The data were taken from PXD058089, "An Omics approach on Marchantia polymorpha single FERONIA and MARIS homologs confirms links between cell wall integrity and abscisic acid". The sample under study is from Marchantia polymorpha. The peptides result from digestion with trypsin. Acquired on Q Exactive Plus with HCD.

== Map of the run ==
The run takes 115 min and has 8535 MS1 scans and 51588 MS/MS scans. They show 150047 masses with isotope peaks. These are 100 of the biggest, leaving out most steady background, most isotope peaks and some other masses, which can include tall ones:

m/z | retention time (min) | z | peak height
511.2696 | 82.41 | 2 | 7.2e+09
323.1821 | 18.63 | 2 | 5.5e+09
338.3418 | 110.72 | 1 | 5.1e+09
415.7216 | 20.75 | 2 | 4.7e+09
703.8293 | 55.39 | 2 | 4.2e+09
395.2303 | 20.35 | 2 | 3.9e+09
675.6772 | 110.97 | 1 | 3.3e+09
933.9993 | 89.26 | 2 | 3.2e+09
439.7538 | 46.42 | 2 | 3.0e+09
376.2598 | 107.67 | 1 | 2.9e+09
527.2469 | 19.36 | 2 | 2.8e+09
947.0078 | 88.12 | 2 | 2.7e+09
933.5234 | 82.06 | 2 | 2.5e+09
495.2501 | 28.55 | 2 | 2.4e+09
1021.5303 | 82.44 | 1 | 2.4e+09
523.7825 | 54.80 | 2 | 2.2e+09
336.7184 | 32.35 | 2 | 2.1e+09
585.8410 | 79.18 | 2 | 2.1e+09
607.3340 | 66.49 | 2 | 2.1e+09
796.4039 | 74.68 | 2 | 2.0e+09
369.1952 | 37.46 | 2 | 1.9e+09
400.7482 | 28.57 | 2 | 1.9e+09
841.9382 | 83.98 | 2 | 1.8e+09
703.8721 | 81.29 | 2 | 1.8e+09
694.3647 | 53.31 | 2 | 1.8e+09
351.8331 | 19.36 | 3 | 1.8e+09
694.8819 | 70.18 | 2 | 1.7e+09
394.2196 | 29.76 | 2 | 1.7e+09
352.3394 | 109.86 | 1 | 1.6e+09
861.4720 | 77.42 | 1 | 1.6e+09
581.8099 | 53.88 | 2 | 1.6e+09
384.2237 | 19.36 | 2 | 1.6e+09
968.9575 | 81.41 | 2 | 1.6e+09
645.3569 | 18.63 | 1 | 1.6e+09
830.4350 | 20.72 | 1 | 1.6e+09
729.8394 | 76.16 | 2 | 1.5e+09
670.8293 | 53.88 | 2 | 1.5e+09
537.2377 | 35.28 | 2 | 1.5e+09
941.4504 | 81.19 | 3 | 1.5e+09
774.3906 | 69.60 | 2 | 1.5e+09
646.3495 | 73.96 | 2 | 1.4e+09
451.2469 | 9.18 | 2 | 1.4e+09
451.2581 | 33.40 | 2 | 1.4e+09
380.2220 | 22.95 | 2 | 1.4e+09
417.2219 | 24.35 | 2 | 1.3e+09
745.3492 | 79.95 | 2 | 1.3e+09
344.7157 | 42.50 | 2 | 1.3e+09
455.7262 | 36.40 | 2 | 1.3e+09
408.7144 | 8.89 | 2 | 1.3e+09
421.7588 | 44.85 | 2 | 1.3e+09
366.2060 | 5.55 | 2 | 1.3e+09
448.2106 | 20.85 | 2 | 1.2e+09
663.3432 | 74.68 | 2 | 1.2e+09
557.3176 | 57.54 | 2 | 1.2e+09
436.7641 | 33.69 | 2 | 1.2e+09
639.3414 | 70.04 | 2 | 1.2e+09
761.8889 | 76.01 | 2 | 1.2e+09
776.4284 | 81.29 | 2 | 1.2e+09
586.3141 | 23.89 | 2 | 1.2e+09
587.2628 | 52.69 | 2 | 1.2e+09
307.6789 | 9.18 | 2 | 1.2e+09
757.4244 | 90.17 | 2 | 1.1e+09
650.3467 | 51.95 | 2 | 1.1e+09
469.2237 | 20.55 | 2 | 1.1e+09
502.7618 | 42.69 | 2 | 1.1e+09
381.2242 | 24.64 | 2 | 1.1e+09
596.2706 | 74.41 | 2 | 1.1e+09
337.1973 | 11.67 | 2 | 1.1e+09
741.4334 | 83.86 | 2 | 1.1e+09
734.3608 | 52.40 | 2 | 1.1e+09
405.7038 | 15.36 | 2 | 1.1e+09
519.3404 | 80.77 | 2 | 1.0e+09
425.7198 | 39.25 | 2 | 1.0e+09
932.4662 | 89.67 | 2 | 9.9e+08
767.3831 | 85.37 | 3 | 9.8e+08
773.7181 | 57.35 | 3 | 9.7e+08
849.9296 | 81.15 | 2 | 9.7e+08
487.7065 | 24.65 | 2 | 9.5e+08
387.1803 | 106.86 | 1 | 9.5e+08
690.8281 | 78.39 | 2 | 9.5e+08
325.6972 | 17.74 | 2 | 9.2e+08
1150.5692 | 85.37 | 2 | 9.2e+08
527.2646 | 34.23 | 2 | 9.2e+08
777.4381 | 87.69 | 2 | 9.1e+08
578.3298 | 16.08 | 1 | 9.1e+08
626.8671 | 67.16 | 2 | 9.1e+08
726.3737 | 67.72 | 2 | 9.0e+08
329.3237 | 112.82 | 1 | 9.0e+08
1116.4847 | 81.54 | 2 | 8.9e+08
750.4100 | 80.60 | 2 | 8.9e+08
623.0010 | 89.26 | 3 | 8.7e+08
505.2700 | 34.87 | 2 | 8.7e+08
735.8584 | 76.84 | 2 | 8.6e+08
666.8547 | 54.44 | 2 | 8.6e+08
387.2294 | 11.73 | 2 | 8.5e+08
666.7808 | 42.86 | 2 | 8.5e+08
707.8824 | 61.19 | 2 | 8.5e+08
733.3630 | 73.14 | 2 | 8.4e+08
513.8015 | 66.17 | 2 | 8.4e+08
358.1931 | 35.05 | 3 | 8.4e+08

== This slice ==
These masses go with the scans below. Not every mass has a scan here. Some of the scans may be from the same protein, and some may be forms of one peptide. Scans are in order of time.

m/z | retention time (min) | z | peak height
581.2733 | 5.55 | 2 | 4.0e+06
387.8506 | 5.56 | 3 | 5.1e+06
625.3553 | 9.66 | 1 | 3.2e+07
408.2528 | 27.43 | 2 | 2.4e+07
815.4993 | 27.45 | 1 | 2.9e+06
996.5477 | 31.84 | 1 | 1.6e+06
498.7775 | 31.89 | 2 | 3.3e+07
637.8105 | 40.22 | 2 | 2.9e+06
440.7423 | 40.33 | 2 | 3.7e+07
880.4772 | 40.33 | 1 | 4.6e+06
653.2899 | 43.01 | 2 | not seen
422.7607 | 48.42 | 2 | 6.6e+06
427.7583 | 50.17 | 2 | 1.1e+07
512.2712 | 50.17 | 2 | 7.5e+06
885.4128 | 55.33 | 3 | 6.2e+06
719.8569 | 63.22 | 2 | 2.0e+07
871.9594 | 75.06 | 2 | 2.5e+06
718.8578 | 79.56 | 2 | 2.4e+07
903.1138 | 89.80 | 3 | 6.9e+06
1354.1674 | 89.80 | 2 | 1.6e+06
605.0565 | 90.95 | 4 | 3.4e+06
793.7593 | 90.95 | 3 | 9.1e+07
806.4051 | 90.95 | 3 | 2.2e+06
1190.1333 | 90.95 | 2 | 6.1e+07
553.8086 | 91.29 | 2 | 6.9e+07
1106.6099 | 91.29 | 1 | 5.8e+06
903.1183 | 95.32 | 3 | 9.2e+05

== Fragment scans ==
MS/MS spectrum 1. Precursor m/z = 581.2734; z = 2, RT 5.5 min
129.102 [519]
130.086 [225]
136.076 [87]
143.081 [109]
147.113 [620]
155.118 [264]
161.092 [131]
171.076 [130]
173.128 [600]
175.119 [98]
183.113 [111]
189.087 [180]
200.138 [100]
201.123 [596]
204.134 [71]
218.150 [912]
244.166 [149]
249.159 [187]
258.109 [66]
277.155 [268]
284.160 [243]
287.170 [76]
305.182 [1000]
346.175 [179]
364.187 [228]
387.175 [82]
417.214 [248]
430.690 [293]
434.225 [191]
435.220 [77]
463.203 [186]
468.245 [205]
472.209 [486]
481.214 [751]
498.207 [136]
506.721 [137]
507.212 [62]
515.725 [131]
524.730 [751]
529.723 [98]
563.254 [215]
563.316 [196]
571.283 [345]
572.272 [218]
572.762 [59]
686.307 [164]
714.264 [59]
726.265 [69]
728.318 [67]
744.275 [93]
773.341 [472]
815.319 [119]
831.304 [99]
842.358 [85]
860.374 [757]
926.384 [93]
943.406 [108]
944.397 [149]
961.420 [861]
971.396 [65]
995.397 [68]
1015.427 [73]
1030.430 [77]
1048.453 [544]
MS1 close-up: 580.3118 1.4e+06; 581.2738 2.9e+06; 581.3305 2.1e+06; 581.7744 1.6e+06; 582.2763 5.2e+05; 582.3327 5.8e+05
First choice: LSTSSDHSEAK - very high, 99%
From: Transmembrane protein (AXG93_2997s1030, A0A176VPX6)
Identified fragments: 147.113 [y1+], 218.150 [y2+], 434.225 [y4+], 571.283 [y5+], 686.307 [y6+], 773.341 [y7+], 387.175 [y7++], 860.374 [y8+], 430.690 [y8++], 961.420 [y9+], 481.214 [y9++], 1048.453 [y10+], 524.730 [y10++], 201.123 [b2+], 728.318 [b7+], 944.397 [b9+], 1015.427 [b10+], 129.102 [y1-H2O+], 130.086 [y1-NH3+], 200.138 [y2-H2O+], 842.358 [y8-H2O+], 943.406 [y9-H2O+], 472.209 [y9-H2O++], 515.725 [y10-H2O++], 183.113 [b2-H2O+], 284.160 [b3-H2O+], 926.384 [b9-H2O+], 173.128 [a2+], 572.272 [precursor-H2O++], 572.762 [precursor-NH3++], 161.092 [int. ST-CO], 171.076 [int. ST-H2O], 189.087 [int. ST]

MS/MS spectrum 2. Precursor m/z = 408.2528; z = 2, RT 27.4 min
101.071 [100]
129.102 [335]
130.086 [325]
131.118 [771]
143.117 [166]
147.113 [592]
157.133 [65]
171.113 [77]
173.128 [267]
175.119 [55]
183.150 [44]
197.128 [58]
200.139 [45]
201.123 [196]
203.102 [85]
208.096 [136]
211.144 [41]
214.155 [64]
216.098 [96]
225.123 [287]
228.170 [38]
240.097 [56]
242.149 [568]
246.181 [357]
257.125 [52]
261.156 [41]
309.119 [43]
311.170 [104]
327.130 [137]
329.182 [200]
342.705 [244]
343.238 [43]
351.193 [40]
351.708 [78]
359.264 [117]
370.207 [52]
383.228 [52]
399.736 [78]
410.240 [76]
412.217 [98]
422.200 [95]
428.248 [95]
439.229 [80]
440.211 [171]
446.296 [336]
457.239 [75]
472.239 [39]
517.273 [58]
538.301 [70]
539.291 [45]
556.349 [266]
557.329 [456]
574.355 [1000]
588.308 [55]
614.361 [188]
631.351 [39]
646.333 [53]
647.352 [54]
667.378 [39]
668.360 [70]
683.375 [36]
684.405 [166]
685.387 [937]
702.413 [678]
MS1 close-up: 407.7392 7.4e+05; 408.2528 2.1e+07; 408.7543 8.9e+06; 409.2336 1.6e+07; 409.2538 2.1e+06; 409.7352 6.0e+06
First choice: LQQSLVK - very high, 99%
From: DNA damage-binding protein 1 (AXG93_2227s1070, A0A176VZA6)
Identified fragments: 147.113 [y1+], 246.181 [y2+], 359.264 [y3+], 446.296 [y4+], 574.355 [y5+], 702.413 [y6+], 351.708 [y6++], 242.149 [b2+], 370.207 [b3+], 457.239 [b4+], 129.102 [y1-H2O+], 130.086 [y1-NH3+], 228.170 [y2-H2O+], 556.349 [y5-H2O+], 557.329 [y5-NH3+], 684.405 [y6-H2O+], 685.387 [y6-NH3+], 342.705 [y6-H2O++], 225.123 [b2-NH3+], 439.229 [b4-H2O+], 440.211 [b4-NH3+], 214.155 [a2+], 399.736 [precursor-NH3++], 173.128 [int. SL-CO], 201.123 [int. SL], 216.098 [int. QS], 257.125 [int. QQ], 311.170 [int. QSL-H2O], 329.182 [int. QSL], 428.248 [int. QSLV], 101.071 [imm(Q)]

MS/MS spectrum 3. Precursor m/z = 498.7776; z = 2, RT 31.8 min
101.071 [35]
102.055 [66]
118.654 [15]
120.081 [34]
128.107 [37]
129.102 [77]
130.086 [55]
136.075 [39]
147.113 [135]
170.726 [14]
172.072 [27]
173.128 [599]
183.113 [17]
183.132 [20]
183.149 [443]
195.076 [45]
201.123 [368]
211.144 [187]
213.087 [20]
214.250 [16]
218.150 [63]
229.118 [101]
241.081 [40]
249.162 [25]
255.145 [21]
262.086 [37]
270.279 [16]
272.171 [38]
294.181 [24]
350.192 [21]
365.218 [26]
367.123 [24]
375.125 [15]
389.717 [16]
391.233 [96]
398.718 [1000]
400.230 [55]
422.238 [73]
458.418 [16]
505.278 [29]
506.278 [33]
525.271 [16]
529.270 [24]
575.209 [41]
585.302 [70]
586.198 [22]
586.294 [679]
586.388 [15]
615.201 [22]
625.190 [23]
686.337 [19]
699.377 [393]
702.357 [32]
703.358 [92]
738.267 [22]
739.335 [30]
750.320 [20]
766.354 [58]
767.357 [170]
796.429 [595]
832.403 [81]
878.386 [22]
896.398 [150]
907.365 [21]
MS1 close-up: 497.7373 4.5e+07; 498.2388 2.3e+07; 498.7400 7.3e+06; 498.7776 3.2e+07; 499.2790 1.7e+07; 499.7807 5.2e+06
First choice: TVPLGEQPR - very high, 99%
From: DNA damage-binding protein 1 (AXG93_2227s1070, A0A176VZA6)
Identified fragments: 272.171 [y2+], 400.230 [y3+], 529.270 [y4+], 586.294 [y5+], 699.377 [y6+], 350.192 [y6++], 796.429 [y7+], 398.718 [y7++], 201.123 [b2+], 255.145 [y2-NH3+], 389.717 [y7-H2O++], 183.113 [b2-H2O+], 173.128 [a2+], 183.149 [int. PL-CO], 211.144 [int. PL], 101.071 [imm(Q)], 102.055 [imm(E)]

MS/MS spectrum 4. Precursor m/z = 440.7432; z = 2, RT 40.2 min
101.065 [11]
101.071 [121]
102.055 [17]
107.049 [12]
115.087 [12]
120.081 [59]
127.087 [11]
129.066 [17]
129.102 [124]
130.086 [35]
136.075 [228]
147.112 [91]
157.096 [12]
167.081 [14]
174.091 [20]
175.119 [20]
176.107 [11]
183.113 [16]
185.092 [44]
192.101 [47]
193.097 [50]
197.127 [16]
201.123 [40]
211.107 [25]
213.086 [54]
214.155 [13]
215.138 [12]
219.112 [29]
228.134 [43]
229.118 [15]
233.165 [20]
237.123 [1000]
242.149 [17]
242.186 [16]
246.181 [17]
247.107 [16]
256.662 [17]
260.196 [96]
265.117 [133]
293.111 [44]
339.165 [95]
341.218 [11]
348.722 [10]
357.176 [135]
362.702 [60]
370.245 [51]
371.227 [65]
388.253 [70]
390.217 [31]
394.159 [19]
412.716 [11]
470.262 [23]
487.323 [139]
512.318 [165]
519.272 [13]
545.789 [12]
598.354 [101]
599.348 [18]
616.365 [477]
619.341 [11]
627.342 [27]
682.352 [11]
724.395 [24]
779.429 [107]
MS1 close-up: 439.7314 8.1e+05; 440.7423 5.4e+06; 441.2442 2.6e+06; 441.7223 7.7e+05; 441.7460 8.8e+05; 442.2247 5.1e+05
First choice: TYEVQLK - very high, 99%
From: DNA damage-binding protein 1 (AXG93_2227s1070, A0A176VZA6)
Identified fragments: 147.112 [y1+], 260.196 [y2+], 388.253 [y3+], 487.323 [y4+], 616.365 [y5+], 779.429 [y6+], 390.217 [y6++], 265.117 [b2+], 394.159 [b3+], 129.102 [y1-H2O+], 130.086 [y1-NH3+], 242.186 [y2-H2O+], 370.245 [y3-H2O+], 371.227 [y3-NH3+], 598.354 [y5-H2O+], 247.107 [b2-H2O+], 237.123 [a2+], 201.123 [int. EV-CO], 211.107 [int. EV-H2O], 214.155 [int. QL-CO], 228.134 [int. VQ], 229.118 [int. EV], 242.149 [int. QL], 293.111 [int. YE], 339.165 [int. EVQ-H2O], 341.218 [int. VQL], 357.176 [int. EVQ], 470.262 [int. EVQL], 101.071 [imm(Q)], 102.055 [imm(E)], 136.075 [imm(Y)]

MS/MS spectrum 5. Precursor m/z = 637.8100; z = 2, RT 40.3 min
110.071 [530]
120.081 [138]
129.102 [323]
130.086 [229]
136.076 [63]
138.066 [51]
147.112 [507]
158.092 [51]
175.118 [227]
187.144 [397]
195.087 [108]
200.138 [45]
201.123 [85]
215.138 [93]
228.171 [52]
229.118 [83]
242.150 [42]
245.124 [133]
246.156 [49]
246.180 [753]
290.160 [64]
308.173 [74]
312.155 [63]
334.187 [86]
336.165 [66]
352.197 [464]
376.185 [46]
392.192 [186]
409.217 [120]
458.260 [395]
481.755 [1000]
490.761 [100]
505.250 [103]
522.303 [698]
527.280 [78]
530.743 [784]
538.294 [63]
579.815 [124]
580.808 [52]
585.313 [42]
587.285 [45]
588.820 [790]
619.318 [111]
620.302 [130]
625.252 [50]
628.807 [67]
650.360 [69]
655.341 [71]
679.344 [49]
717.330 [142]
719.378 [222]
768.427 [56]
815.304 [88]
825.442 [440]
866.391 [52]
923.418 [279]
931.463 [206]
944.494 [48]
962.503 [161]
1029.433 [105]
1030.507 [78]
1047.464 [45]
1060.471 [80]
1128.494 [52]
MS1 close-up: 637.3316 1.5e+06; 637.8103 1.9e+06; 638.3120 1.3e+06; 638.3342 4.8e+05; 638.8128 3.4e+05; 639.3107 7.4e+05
First choice: TLHGLQS[+79.9663]PDVK - very high, 99%
From: Plasma membrane ATPase (AXG93_1731s1010, A0A176VW81)
Identified fragments: 147.112 [y1+], 246.180 [y2+], 458.260 [y4+], 625.252 [y5+], 866.391 [y7+], 923.418 [y8+], 1060.471 [y9+], 530.743 [y9++], 587.285 [y10++], 215.138 [b2+], 352.197 [b3+], 409.217 [b4+], 522.303 [b5+], 650.360 [b6+], 1029.433 [b9+], 1128.494 [b10+], 129.102 [y1-H2O+], 130.086 [y1-NH3+], 228.171 [y2-H2O+], 527.280 [y5-H3PO4+], 655.341 [y6-H3PO4+], 768.427 [y7-H3PO4+], 825.442 [y8-H3PO4+], 962.503 [y9-H3PO4+], 481.755 [y9-H3PO4++], 538.294 [y10-H3PO4++], 334.187 [b3-H2O+], 719.378 [b7-H3PO4+], 931.463 [b9-H3PO4+], 187.144 [a2+], 588.820 [precursor-H3PO4++], 628.807 [precursor-H2O++], 195.087 [int. HG], 242.150 [int. LQ], 308.173 [int. LHG], 312.155 [int. PDV], 110.071 [imm(H)]

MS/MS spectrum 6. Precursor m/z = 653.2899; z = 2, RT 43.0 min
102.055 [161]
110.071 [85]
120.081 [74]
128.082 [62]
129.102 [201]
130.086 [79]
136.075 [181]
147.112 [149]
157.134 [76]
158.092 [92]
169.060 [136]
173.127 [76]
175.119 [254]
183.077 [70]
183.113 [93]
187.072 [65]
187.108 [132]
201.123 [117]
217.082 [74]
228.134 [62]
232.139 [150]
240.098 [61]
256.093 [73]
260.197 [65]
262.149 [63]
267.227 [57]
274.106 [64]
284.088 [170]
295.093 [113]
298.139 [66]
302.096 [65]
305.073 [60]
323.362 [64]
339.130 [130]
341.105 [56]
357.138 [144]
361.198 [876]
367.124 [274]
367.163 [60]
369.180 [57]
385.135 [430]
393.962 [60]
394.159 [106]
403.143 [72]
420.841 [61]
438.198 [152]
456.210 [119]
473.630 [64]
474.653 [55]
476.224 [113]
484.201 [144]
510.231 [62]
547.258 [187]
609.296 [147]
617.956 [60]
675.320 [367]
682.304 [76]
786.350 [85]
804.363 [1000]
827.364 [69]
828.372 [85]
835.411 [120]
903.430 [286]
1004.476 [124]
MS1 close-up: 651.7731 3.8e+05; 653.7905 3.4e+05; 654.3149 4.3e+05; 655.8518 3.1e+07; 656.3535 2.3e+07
First choice: EGDTVEQADWR - very high, 99%
From: START domain-containing protein (Mp_1g00880, A0AAF6AK39)
Identified fragments: 175.119 [y1+], 361.198 [y2+], 476.224 [y3+], 547.258 [y4+], 675.320 [y5+], 804.363 [y6+], 903.430 [y7+], 1004.476 [y8+], 187.072 [b2+], 302.096 [b3+], 403.143 [b4+], 158.092 [y1-NH3+], 786.350 [y6-H2O+], 169.060 [b2-H2O+], 284.088 [b3-H2O+], 385.135 [b4-H2O+], 484.201 [b5-H2O+], 102.055 [a1+], 274.106 [a3+], 173.127 [int. TV-CO], 183.113 [int. TV-H2O], 201.123 [int. TV], 217.082 [int. DT]

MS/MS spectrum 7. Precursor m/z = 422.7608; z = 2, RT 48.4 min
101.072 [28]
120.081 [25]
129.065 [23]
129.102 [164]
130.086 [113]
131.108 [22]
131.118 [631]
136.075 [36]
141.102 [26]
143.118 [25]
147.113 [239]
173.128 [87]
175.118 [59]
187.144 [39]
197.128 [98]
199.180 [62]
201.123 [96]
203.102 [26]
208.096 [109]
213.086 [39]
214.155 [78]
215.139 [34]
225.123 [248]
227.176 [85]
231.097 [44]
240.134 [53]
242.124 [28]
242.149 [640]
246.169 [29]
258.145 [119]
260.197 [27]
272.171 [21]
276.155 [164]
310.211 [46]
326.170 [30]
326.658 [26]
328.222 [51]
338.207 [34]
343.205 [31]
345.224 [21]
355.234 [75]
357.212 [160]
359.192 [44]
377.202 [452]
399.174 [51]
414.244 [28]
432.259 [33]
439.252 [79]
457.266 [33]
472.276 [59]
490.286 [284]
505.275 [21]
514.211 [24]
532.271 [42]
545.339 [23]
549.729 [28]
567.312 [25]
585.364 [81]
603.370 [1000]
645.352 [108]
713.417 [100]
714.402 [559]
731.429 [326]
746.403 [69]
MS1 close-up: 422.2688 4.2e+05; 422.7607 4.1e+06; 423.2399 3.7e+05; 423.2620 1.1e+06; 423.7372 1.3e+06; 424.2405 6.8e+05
First choice: LQLLTEK - very high, 99%
From: DNA damage-binding protein 1 (AXG93_2227s1070, A0A176VZA6)
Identified fragments: 147.113 [y1+], 276.155 [y2+], 377.202 [y3+], 490.286 [y4+], 603.370 [y5+], 731.429 [y6+], 242.149 [b2+], 355.234 [b3+], 129.102 [y1-H2O+], 130.086 [y1-NH3+], 258.145 [y2-H2O+], 359.192 [y3-H2O+], 472.276 [y4-H2O+], 585.364 [y5-H2O+], 713.417 [y6-H2O+], 714.402 [y6-NH3+], 357.212 [y6-H2O++], 225.123 [b2-NH3+], 338.207 [b3-NH3+], 214.155 [a2+], 414.244 [precursor-NH3++], 187.144 [int. LT-CO], 197.128 [int. LT-H2O], 199.180 [int. LL-CO], 203.102 [int. TE-CO], 213.086 [int. TE-H2O], 215.139 [int. LT], 227.176 [int. LL], 231.097 [int. TE], 310.211 [int. LLT-H2O], 328.222 [int. LLT], 457.266 [int. LLTE], 101.072 [imm(Q)]

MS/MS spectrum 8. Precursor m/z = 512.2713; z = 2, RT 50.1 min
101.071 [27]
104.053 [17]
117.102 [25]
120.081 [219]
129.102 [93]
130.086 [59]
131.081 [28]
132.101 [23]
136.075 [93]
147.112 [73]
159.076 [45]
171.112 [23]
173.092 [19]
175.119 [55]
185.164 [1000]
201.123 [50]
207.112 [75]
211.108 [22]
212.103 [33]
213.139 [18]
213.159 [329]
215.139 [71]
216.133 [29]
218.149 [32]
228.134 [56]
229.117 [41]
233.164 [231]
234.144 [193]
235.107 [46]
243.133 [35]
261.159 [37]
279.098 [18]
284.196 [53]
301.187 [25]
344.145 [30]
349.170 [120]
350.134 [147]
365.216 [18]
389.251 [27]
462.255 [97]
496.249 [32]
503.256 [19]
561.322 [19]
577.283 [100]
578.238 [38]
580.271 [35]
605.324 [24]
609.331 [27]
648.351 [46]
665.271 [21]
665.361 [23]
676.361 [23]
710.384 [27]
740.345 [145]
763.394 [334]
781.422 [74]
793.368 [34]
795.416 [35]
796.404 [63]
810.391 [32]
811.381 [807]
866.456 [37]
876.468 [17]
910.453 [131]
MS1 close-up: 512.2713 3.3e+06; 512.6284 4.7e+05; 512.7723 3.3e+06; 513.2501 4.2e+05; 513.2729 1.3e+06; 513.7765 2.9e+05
First choice: LVAYDLDSK - very high, 99%
From: SMP-30/Gluconolactonase/LRE-like region domain-containing protein (AXG93_2886s1010, A0A176WMQ8)
Identified fragments: 147.112 [y1+], 234.144 [y2+], 349.170 [y3+], 462.255 [y4+], 577.283 [y5+], 740.345 [y6+], 811.381 [y7+], 910.453 [y8+], 213.159 [b2+], 284.196 [b3+], 129.102 [y1-H2O+], 130.086 [y1-NH3+], 216.133 [y2-H2O+], 793.368 [y7-H2O+], 185.164 [a2+], 171.112 [int. VA], 201.123 [int. DL-CO], 207.112 [int. AY-CO], 229.117 [int. DL], 235.107 [int. AY], 279.098 [int. YD], 344.145 [int. DLD], 350.134 [int. AYD], 136.075 [imm(Y)]

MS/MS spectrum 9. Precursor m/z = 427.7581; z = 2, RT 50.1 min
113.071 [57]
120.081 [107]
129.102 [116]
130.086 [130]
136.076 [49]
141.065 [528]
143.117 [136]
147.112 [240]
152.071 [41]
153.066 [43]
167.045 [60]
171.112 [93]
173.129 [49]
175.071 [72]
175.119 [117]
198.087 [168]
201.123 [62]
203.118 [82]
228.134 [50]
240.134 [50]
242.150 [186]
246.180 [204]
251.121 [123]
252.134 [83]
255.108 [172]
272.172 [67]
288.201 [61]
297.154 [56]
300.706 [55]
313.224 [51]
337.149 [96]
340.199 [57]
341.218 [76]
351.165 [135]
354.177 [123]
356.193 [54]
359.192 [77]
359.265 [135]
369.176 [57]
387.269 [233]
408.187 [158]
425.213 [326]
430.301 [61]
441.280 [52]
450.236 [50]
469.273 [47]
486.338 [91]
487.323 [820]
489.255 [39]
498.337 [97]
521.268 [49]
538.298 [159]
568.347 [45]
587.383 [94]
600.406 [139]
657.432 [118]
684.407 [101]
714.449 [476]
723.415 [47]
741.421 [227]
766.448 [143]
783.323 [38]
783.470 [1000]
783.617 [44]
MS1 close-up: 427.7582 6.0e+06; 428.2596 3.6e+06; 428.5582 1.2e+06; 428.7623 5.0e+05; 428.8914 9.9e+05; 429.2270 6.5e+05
First choice: LGGEIIPR - high, 90%
From: DNA damage-binding protein 1 (AXG93_2227s1070, A0A176VZA6)
Identified fragments: 175.119 [y1+], 272.172 [y2+], 498.337 [y4+], 684.407 [y6+], 741.421 [y7+], 171.112 [b2+], 228.134 [b3+], 723.415 [y7-H2O+], 143.117 [a2+]

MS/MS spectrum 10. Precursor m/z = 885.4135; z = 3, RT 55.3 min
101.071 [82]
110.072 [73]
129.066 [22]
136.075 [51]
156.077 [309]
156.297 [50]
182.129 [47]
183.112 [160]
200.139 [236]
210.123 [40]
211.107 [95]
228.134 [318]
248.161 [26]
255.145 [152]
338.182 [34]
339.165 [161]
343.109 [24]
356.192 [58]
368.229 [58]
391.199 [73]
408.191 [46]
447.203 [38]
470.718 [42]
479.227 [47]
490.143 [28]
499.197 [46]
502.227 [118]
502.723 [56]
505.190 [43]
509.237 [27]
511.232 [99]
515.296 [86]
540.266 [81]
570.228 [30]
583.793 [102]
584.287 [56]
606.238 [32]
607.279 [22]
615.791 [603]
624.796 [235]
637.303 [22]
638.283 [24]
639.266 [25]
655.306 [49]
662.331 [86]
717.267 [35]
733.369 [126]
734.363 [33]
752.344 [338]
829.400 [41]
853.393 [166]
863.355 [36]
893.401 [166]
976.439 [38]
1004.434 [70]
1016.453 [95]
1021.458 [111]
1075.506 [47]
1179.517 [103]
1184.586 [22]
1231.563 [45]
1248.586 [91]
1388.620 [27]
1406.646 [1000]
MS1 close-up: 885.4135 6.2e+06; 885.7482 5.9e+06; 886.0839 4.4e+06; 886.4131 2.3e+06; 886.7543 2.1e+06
First choice: unidentified

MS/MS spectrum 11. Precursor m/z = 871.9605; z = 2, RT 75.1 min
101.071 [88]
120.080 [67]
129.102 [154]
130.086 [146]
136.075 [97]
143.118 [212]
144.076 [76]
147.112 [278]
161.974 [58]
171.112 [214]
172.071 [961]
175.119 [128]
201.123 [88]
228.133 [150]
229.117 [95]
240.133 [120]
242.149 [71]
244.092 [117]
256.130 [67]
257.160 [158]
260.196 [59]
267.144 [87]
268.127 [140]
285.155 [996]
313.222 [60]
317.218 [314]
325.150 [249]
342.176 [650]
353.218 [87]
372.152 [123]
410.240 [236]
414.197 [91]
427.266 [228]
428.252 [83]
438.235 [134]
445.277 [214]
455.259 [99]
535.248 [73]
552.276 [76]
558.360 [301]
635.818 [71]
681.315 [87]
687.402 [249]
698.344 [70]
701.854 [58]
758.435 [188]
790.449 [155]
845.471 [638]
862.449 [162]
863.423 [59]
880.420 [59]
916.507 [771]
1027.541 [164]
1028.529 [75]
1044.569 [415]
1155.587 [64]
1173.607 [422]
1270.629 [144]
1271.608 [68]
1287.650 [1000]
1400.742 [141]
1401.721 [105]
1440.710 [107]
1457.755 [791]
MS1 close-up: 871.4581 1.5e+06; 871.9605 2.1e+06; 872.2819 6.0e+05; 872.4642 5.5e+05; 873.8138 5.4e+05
First choice: NGIGINEQASAELQGIK picked at isotope +1 - very high, 99%
From: DNA damage-binding protein 1 (AXG93_2227s1070, A0A176VZA6)
Identified fragments: 147.112 [y1+], 260.196 [y2+], 317.218 [y3+], 445.277 [y4+], 558.360 [y5+], 687.402 [y6+], 758.435 [y7+], 845.471 [y8+], 916.507 [y9+], 1044.569 [y10+], 1173.607 [y11+], 1287.650 [y12+], 1400.742 [y13+], 1457.755 [y14+], 172.071 [b2+], 285.155 [b3+], 342.176 [b4+], 455.259 [b5+], 698.344 [b7+], 129.102 [y1-H2O+], 130.086 [y1-NH3+], 427.266 [y4-H2O+], 428.252 [y4-NH3+], 1027.541 [y10-NH3+], 1155.587 [y11-H2O+], 1270.629 [y12-NH3+], 635.818 [y12-NH3++], 267.144 [b3-H2O+], 268.127 [b3-NH3+], 325.150 [b4-NH3+], 438.235 [b5-NH3+], 552.276 [b6-NH3+], 681.315 [b7-NH3+], 880.420 [b9-NH3+], 144.076 [a2+], 257.160 [a3+], 862.449 [precursor-H2O++], 143.118 [int. GI-CO], 171.112 [int. GI], 228.133 [int. IN], 242.149 [int. LQ], 244.092 [int. NE], 372.152 [int. NEQ], 414.197 [int. GINE], 101.071 [imm(Q)]

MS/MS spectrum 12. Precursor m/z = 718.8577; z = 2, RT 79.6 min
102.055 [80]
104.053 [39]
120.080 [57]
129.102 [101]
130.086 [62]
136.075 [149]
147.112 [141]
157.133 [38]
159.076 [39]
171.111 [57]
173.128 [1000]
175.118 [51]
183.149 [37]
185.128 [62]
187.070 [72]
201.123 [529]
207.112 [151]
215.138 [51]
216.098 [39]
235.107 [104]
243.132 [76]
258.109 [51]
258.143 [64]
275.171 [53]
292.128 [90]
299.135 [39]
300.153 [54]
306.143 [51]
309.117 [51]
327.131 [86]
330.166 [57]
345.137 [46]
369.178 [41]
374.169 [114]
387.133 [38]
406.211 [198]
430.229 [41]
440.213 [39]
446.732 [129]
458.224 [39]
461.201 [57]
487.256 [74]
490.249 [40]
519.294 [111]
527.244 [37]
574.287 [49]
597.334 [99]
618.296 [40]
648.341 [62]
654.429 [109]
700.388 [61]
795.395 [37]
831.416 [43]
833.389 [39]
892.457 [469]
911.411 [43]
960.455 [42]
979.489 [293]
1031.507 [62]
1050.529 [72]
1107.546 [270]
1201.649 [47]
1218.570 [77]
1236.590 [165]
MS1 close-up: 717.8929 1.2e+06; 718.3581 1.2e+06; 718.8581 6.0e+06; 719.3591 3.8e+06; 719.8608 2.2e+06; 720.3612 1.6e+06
First choice: SLEGASPFEIMQK - very high, 99%
From: Adenosine 5'-phosphosulfate reductase (AXG93_960s1440, A0A176VIG3)
Identified fragments: 147.112 [y1+], 275.171 [y2+], 406.211 [y3+], 519.294 [y4+], 648.341 [y5+], 892.457 [y7+], 446.732 [y7++], 979.489 [y8+], 490.249 [y8++], 1050.529 [y9+], 1107.546 [y10+], 1236.590 [y11+], 201.123 [b2+], 330.166 [b3+], 458.224 [b5+], 1031.507 [b10+], 129.102 [y1-H2O+], 130.086 [y1-NH3+], 258.143 [y2-NH3+], 1218.570 [y11-H2O+], 369.178 [b4-H2O+], 440.213 [b5-H2O+], 527.244 [b6-H2O+], 173.128 [a2+], 430.229 [a5+], 159.076 [int. AS], 187.070 [int. EG], 215.138 [int. LE-CO], 216.098 [int. GAS], 243.132 [int. LE], 258.109 [int. EGA], 300.153 [int. LEG], 345.137 [int. EGAS], 374.169 [int. PFE], 461.201 [int. SPFE], 487.256 [int. PFEI], 618.296 [int. PFEIM], 102.055 [imm(E)], 104.053 [imm(M)], 120.080 [imm(F)]

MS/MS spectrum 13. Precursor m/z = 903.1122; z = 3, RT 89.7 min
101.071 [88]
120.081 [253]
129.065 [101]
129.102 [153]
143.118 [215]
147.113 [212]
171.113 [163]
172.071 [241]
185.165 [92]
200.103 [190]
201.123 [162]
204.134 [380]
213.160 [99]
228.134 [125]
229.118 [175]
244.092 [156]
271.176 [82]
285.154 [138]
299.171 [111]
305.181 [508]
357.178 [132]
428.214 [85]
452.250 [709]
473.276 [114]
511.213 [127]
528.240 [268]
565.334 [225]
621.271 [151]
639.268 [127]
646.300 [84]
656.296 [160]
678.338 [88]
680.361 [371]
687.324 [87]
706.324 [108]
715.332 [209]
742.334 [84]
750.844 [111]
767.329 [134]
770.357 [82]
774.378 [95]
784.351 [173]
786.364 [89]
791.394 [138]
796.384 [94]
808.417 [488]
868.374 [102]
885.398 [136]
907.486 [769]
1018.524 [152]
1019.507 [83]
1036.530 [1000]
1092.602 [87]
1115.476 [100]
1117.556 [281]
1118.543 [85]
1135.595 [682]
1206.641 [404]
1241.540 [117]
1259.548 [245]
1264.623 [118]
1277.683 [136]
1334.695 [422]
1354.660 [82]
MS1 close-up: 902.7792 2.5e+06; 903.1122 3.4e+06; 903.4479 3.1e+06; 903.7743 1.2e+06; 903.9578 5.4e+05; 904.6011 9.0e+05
First choice: GNLNEQQTTESGIGAAVEVQDIFTGK picked at isotope +1 - very high, 99%
From: Adenosine 5'-phosphosulfate reductase (AXG93_960s1440, A0A176VIG3)
Identified fragments: 147.113 [y1+], 204.134 [y2+], 305.181 [y3+], 452.250 [y4+], 565.334 [y5+], 680.361 [y6+], 808.417 [y7+], 907.486 [y8+], 1036.530 [y9+], 1135.595 [y10+], 1206.641 [y11+], 1277.683 [y12+], 1334.695 [y13+], 172.071 [b2+], 285.154 [b3+], 528.240 [b5+], 656.296 [b6+], 784.351 [b7+], 885.398 [b8+], 1259.548 [b12+], 129.102 [y1-H2O+], 791.394 [y7-NH3+], 1018.524 [y9-H2O+], 1019.507 [y9-NH3+], 511.213 [b5-NH3+], 639.268 [b6-NH3+], 767.329 [b7-NH3+], 868.374 [b8-NH3+], 1241.540 [b12-H2O+], 129.065 [int. GA], 143.118 [int. GI-CO], 171.113 [int. GI], 200.103 [int. GAA], 201.123 [int. VE-CO], 228.134 [int. NL], 229.118 [int. VE], 244.092 [int. NE], 299.171 [int. GIGA], 357.178 [int. LNE], 101.071 [imm(Q)], 120.081 [imm(F)]

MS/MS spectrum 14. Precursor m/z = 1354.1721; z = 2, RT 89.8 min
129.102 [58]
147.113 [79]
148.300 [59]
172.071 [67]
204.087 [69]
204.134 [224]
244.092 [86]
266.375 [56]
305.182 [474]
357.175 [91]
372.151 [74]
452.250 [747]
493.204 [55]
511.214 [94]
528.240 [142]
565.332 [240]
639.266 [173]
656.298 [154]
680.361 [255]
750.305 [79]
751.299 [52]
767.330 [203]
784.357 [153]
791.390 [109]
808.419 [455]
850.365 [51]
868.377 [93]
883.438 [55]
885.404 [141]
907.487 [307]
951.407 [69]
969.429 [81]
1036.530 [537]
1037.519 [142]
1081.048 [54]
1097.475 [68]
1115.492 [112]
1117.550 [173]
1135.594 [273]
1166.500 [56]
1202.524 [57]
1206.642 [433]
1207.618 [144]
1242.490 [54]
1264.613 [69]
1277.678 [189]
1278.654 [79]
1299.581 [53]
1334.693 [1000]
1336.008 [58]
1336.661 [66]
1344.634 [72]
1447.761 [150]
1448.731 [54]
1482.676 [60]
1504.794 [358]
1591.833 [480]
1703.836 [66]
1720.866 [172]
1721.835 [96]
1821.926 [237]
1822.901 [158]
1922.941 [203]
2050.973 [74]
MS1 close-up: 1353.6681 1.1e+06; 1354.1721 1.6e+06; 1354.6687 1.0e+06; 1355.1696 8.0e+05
First choice: GNLNEQQTTESGIGAAVEVQDIFTGK picked at isotope +1 - very high, 99%
From: Adenosine 5'-phosphosulfate reductase (AXG93_960s1440, A0A176VIG3)
Identified fragments: 147.113 [y1+], 204.134 [y2+], 305.182 [y3+], 452.250 [y4+], 565.332 [y5+], 680.361 [y6+], 808.419 [y7+], 907.487 [y8+], 1036.530 [y9+], 1135.594 [y10+], 1206.642 [y11+], 1277.678 [y12+], 1334.693 [y13+], 1504.794 [y15+], 1591.833 [y16+], 1720.866 [y17+], 1821.926 [y18+], 172.071 [b2+], 528.240 [b5+], 656.298 [b6+], 784.357 [b7+], 885.404 [b8+], 1115.492 [b10+], 1202.524 [b11+], 129.102 [y1-H2O+], 791.390 [y7-NH3+], 1703.836 [y17-NH3+], 1081.048 [y21-H2O++], 511.214 [b5-NH3+], 639.266 [b6-NH3+], 767.330 [b7-NH3+], 868.377 [b8-NH3+], 969.429 [b9-NH3+], 1097.475 [b10-H2O+], 1482.676 [b15-H2O+], 244.092 [int. NE], 357.175 [int. LNE], 372.151 [int. NEQ]

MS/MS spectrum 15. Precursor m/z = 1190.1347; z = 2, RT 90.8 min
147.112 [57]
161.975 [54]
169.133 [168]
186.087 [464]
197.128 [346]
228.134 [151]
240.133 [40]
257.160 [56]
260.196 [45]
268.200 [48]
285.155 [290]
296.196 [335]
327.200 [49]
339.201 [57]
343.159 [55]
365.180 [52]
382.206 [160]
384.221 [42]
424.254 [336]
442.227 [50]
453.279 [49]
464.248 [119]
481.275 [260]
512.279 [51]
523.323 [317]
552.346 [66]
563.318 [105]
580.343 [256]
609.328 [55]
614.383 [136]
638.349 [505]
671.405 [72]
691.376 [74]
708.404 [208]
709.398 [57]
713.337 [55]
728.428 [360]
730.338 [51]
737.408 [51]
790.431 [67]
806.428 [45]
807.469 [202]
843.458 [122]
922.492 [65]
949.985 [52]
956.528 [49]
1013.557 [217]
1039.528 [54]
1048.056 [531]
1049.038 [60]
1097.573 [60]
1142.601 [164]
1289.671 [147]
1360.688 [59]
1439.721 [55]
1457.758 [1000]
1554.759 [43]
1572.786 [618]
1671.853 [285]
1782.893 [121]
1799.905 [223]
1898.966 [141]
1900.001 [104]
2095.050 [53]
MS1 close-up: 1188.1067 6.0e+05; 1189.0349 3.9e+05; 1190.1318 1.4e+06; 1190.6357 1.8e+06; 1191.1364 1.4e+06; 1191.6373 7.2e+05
First choice: ANVPVVQVDPAFEGLDGGPGSLIK - very high, 99%
From: Adenosine 5'-phosphosulfate reductase (AXG93_960s1440, A0A176VIG3)
Identified fragments: 147.112 [y1+], 260.196 [y2+], 614.383 [y6+], 671.405 [y7+], 728.428 [y8+], 843.458 [y9+], 1013.557 [y11+], 1142.601 [y12+], 1289.671 [y13+], 1457.758 [y15+], 1572.786 [y16+], 1671.853 [y17+], 1799.905 [y18+], 1898.966 [y19+], 949.985 [y19++], 1048.056 [y21++], 186.087 [b2+], 285.155 [b3+], 382.206 [b4+], 481.275 [b5+], 580.343 [b6+], 708.404 [b7+], 807.469 [b8+], 922.492 [b9+], 1782.893 [y18-NH3+], 365.180 [b4-NH3+], 464.248 [b5-NH3+], 563.318 [b6-NH3+], 691.376 [b7-NH3+], 257.160 [a3+], 453.279 [a5+], 552.346 [a6+], 169.133 [int. VP-CO], 197.128 [int. VP], 228.134 [int. VQ], 296.196 [int. VPV], 327.200 [int. VVQ], 343.159 [int. QVD], 424.254 [int. PVVQ], 442.227 [int. VQVD], 523.323 [int. PVVQV], 638.349 [int. PVVQVD]

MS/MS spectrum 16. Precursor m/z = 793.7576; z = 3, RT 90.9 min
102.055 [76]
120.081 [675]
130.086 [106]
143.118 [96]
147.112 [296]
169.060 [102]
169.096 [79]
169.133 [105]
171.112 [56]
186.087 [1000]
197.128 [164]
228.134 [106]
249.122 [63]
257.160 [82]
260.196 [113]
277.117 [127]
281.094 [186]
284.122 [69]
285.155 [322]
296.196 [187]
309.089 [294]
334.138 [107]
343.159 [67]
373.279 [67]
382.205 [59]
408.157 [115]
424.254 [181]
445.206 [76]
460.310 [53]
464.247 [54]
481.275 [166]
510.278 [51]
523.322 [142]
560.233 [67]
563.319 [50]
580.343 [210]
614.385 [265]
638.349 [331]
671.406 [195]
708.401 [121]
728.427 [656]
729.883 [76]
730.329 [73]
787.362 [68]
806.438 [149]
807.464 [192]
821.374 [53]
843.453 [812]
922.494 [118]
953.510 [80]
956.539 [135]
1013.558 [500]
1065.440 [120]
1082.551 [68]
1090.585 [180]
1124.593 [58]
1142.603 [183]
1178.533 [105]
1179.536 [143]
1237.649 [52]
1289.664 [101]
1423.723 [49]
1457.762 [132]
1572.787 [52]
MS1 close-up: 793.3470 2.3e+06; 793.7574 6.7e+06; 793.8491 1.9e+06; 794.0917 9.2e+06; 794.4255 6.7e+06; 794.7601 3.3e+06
Same neutral mass as scan 15, at another charge and at about the same time. The peaks in common include that scan's y7+, y8+, y9+, y11+, y12+, y13+, y15+ and y16+.
First choice: ANVPVVQVDPAFEGLDGGPGSLIK - very high, 99%
From: Adenosine 5'-phosphosulfate reductase (AXG93_960s1440, A0A176VIG3)
Identified fragments: 147.112 [y1+], 260.196 [y2+], 373.279 [y3+], 460.310 [y4+], 614.385 [y6+], 671.406 [y7+], 728.427 [y8+], 843.453 [y9+], 956.539 [y10+], 1013.558 [y11+], 1142.603 [y12+], 1289.664 [y13+], 1457.762 [y15+], 1572.787 [y16+], 186.087 [b2+], 285.155 [b3+], 382.205 [b4+], 481.275 [b5+], 580.343 [b6+], 708.401 [b7+], 807.464 [b8+], 922.494 [b9+], 1090.585 [b11+], 1237.649 [b12+], 1423.723 [b14+], 130.086 [y1-NH3+], 1124.593 [y12-H2O+], 169.060 [b2-NH3+], 464.247 [b5-NH3+], 563.319 [b6-NH3+], 257.160 [a3+], 143.118 [int. GL-CO], 169.096 [int. PA], 169.133 [int. VP-CO], 171.112 [int. GL], 197.128 [int. VP], 228.134 [int. VQ], 249.122 [int. FE-CO], 277.117 [int. FE], 284.122 [int. DPA], 296.196 [int. VPV], 334.138 [int. FEG], 343.159 [int. QVD], 424.254 [int. PVVQ], 445.206 [int. PAFE], 523.322 [int. PVVQV], 638.349 [int. PVVQVD], 102.055 [imm(E)], 120.081 [imm(F)]

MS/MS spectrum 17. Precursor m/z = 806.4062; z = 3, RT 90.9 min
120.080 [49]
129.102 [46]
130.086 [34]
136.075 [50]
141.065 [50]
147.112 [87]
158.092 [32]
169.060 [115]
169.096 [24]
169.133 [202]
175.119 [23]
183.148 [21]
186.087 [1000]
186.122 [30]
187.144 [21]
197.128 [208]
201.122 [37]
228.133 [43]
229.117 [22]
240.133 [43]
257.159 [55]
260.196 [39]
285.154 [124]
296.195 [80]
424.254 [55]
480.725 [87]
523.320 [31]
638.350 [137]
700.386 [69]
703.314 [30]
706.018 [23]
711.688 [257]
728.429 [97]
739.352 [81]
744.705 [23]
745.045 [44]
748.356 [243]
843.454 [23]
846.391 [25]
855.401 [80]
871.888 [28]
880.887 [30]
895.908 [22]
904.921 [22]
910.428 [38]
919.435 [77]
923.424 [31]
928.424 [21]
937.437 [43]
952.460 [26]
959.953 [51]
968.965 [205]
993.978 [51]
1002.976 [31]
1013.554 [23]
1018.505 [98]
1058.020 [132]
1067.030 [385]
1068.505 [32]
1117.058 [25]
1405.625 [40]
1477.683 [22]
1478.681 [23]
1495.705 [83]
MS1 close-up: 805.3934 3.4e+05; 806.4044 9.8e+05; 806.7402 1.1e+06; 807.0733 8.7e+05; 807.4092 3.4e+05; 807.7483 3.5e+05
First choice: none found

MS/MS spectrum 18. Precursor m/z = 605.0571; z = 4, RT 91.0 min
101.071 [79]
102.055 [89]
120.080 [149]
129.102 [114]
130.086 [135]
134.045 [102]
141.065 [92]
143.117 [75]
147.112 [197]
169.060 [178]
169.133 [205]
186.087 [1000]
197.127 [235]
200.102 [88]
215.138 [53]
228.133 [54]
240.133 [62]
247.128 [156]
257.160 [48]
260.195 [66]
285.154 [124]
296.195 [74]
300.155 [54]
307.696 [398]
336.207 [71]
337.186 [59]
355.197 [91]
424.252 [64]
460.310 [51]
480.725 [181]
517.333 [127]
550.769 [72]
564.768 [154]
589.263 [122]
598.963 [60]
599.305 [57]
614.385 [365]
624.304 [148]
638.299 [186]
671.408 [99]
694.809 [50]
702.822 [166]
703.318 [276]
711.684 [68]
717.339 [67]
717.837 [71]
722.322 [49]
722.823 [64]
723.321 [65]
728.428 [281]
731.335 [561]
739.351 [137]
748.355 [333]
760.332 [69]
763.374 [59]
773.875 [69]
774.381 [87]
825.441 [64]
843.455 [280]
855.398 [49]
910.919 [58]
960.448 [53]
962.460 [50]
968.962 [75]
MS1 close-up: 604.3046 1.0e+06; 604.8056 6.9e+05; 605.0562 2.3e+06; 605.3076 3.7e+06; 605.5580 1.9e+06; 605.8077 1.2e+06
Relative to scan 15, this peptide measures about 37.94 Da heavier. Shared peaks include scan 15's b2+, b3+, y1+, y2+, y6+, y7+, y8+ and y9+. Shifted by that mass, divided by the ion's charge: scan 15's b9+ to 960.448, y19++ to 968.962.
First choice: ANVPVVQVDPAFEGLDGGPGSLIK with a calcium ion in place of two protons (+37.947 Da); the site is not settled - high, 90%
From: Adenosine 5'-phosphosulfate reductase (AXG93_960s1440, A0A176VIG3)
Identified fragments: 147.112 [y1+], 260.195 [y2+], 460.310 [y4+], 517.333 [y5+], 614.385 [y6+], 307.696 [y6++], 671.408 [y7+], 336.207 [y7++], 728.428 [y8+], 843.455 [y9+], 855.398 [y17++], 968.962 [y19++], 186.087 [b2+], 285.154 [b3+], 960.448 [b9+], 129.102 [y1-H2O+], 130.086 [y1-NH3+], 825.441 [y9-H2O+], 910.919 [y18-NH3++], 169.060 [b2-NH3+], 257.160 [a3+], 169.133 [int. VP-CO], 197.127 [int. VP], 228.133 [int. VQ], 296.195 [int. VPV], 300.155 [int. EGL], 355.197 [int. PGSL], 424.252 [int. PVVQ], 101.071 [imm(Q)], 102.055 [imm(E)], 120.080 [imm(F)]

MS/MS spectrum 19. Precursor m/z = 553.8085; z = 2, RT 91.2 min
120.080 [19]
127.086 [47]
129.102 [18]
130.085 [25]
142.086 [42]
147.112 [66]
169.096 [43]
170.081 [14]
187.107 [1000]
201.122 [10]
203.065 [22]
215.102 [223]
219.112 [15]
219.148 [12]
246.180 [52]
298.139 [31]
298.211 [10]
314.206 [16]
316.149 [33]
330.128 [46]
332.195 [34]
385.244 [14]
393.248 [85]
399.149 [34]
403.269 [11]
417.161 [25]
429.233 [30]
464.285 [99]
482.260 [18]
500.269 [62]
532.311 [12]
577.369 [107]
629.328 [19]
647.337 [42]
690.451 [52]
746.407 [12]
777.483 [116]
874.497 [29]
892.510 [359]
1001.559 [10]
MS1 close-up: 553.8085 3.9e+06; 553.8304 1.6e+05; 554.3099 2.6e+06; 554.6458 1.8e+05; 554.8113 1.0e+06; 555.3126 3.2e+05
First choice: DVDSLLAFVK - very high, 99%
From: Adenosine 5'-phosphosulfate reductase (AXG93_960s1440, A0A176VIG3)
Identified fragments: 147.112 [y1+], 246.180 [y2+], 393.248 [y3+], 464.285 [y4+], 577.369 [y5+], 690.451 [y6+], 777.483 [y7+], 892.510 [y8+], 215.102 [b2+], 330.128 [b3+], 417.161 [b4+], 129.102 [y1-H2O+], 130.085 [y1-NH3+], 874.497 [y8-H2O+], 399.149 [b4-H2O+], 187.107 [a2+], 201.122 [int. SL], 203.065 [int. DS], 219.112 [int. AF], 298.139 [int. DSL-H2O], 298.211 [int. LLA], 314.206 [int. SLL], 316.149 [int. DSL], 332.195 [int. LAF], 385.244 [int. SLLA], 429.233 [int. DSLL], 120.080 [imm(F)]

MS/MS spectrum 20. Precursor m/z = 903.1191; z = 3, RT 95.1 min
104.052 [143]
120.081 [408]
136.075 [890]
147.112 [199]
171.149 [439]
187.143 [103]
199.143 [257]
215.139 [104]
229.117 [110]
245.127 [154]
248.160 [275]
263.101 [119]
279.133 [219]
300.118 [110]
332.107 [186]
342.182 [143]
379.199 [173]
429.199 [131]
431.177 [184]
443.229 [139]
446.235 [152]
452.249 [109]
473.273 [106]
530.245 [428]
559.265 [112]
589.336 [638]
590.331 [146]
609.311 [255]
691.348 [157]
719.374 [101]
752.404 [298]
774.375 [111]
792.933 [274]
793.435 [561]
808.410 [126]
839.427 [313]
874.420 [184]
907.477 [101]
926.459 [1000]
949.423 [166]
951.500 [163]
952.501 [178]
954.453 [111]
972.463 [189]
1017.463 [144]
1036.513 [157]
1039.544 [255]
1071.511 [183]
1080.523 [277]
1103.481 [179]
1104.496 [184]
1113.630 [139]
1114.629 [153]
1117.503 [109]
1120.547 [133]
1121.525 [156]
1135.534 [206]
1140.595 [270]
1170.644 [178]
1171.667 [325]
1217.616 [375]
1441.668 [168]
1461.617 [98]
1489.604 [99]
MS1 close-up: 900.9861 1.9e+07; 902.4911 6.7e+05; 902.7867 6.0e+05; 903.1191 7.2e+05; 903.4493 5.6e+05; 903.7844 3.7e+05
First choice: GNLNEQQTTESGIGAAVEVQDIFTGK picked at isotope +1 - low, 55%
From: Adenosine 5'-phosphosulfate reductase (AXG93_960s1440, A0A176VIG3), if the peptide is right
Identified fragments: 147.112 [y1+], 452.249 [y4+], 808.410 [y7+], 907.477 [y8+], 1036.513 [y9+], 120.081 [imm(F)]

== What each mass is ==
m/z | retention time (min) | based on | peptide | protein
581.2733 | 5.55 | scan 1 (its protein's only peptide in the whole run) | LSTSSDHSEAK | Transmembrane protein (A0A176VPX6) (rests on one peptide)
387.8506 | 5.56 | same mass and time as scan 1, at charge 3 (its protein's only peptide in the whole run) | LSTSSDHSEAK | Transmembrane protein (A0A176VPX6) (rests on one peptide)
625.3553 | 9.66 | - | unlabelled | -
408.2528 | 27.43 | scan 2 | LQQSLVK | DNA damage-binding protein 1 (A0A176VZA6)
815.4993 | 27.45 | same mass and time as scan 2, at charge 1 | LQQSLVK | DNA damage-binding protein 1 (A0A176VZA6)
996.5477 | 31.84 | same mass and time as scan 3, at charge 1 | TVPLGEQPR | DNA damage-binding protein 1 (A0A176VZA6)
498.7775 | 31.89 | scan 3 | TVPLGEQPR | DNA damage-binding protein 1 (A0A176VZA6)
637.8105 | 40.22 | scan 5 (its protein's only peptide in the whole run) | TLHGLQS[+79.9663]PDVK | Plasma membrane ATPase (A0A176VW81) (rests on one peptide)
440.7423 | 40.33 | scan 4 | TYEVQLK | DNA damage-binding protein 1 (A0A176VZA6)
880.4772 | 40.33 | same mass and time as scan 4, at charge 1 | TYEVQLK | DNA damage-binding protein 1 (A0A176VZA6)
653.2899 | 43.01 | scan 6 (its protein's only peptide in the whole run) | EGDTVEQADWR | START domain-containing protein (A0AAF6AK39) (rests on one peptide)
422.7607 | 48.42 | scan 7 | LQLLTEK | DNA damage-binding protein 1 (A0A176VZA6)
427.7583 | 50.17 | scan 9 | LGGEIIPR | DNA damage-binding protein 1 (A0A176VZA6)
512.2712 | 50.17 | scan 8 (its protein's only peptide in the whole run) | LVAYDLDSK | SMP-30/Gluconolactonase/LRE-like region domain-containing protein (A0A176WMQ8) (rests on one peptide)
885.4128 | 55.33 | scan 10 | unlabelled | -
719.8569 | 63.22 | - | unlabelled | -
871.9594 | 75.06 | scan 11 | NGIGINEQASAELQGIK picked at isotope +1 | DNA damage-binding protein 1 (A0A176VZA6)
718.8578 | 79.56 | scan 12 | SLEGASPFEIMQK | Adenosine 5'-phosphosulfate reductase (A0A176VIG3)
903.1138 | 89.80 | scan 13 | GNLNEQQTTESGIGAAVEVQDIFTGK picked at isotope +1 | Adenosine 5'-phosphosulfate reductase (A0A176VIG3)
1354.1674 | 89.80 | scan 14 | GNLNEQQTTESGIGAAVEVQDIFTGK picked at isotope +1 | Adenosine 5'-phosphosulfate reductase (A0A176VIG3)
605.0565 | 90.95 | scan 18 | ANVPVVQVDPAFEGLDGGPGSLIK with a calcium ion in place of two protons (+37.947 Da) (unlocalised) | Adenosine 5'-phosphosulfate reductase (A0A176VIG3)
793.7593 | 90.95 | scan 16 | ANVPVVQVDPAFEGLDGGPGSLIK | Adenosine 5'-phosphosulfate reductase (A0A176VIG3)
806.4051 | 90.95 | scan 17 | unlabelled | -
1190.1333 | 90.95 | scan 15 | ANVPVVQVDPAFEGLDGGPGSLIK | Adenosine 5'-phosphosulfate reductase (A0A176VIG3)
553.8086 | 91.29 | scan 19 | DVDSLLAFVK | Adenosine 5'-phosphosulfate reductase (A0A176VIG3)
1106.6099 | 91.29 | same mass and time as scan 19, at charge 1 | DVDSLLAFVK | Adenosine 5'-phosphosulfate reductase (A0A176VIG3)
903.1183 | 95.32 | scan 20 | GNLNEQQTTESGIGAAVEVQDIFTGK picked at isotope +1 (uncertain) | Adenosine 5'-phosphosulfate reductase (A0A176VIG3), if the peptide is right

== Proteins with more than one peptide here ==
- Scans 2, 3, 4, 7, 9 and 11: 6 peptides of DNA damage-binding protein 1 (AXG93_2227s1070, A0A176VZA6). These scans cover residues 140-146, 332-348, 524-531, 656-664, 763-769 and 962-968 of its 1251 residues.
- Scans 12, 13, 14, 15, 16, 18 and 19: 4 peptides of Adenosine 5'-phosphosulfate reductase (AXG93_960s1440, A0A176VIG3). These scans cover residues 74-86, 210-233, 302-327 and 426-435 of its 438 residues. Scan 20 may belong here too.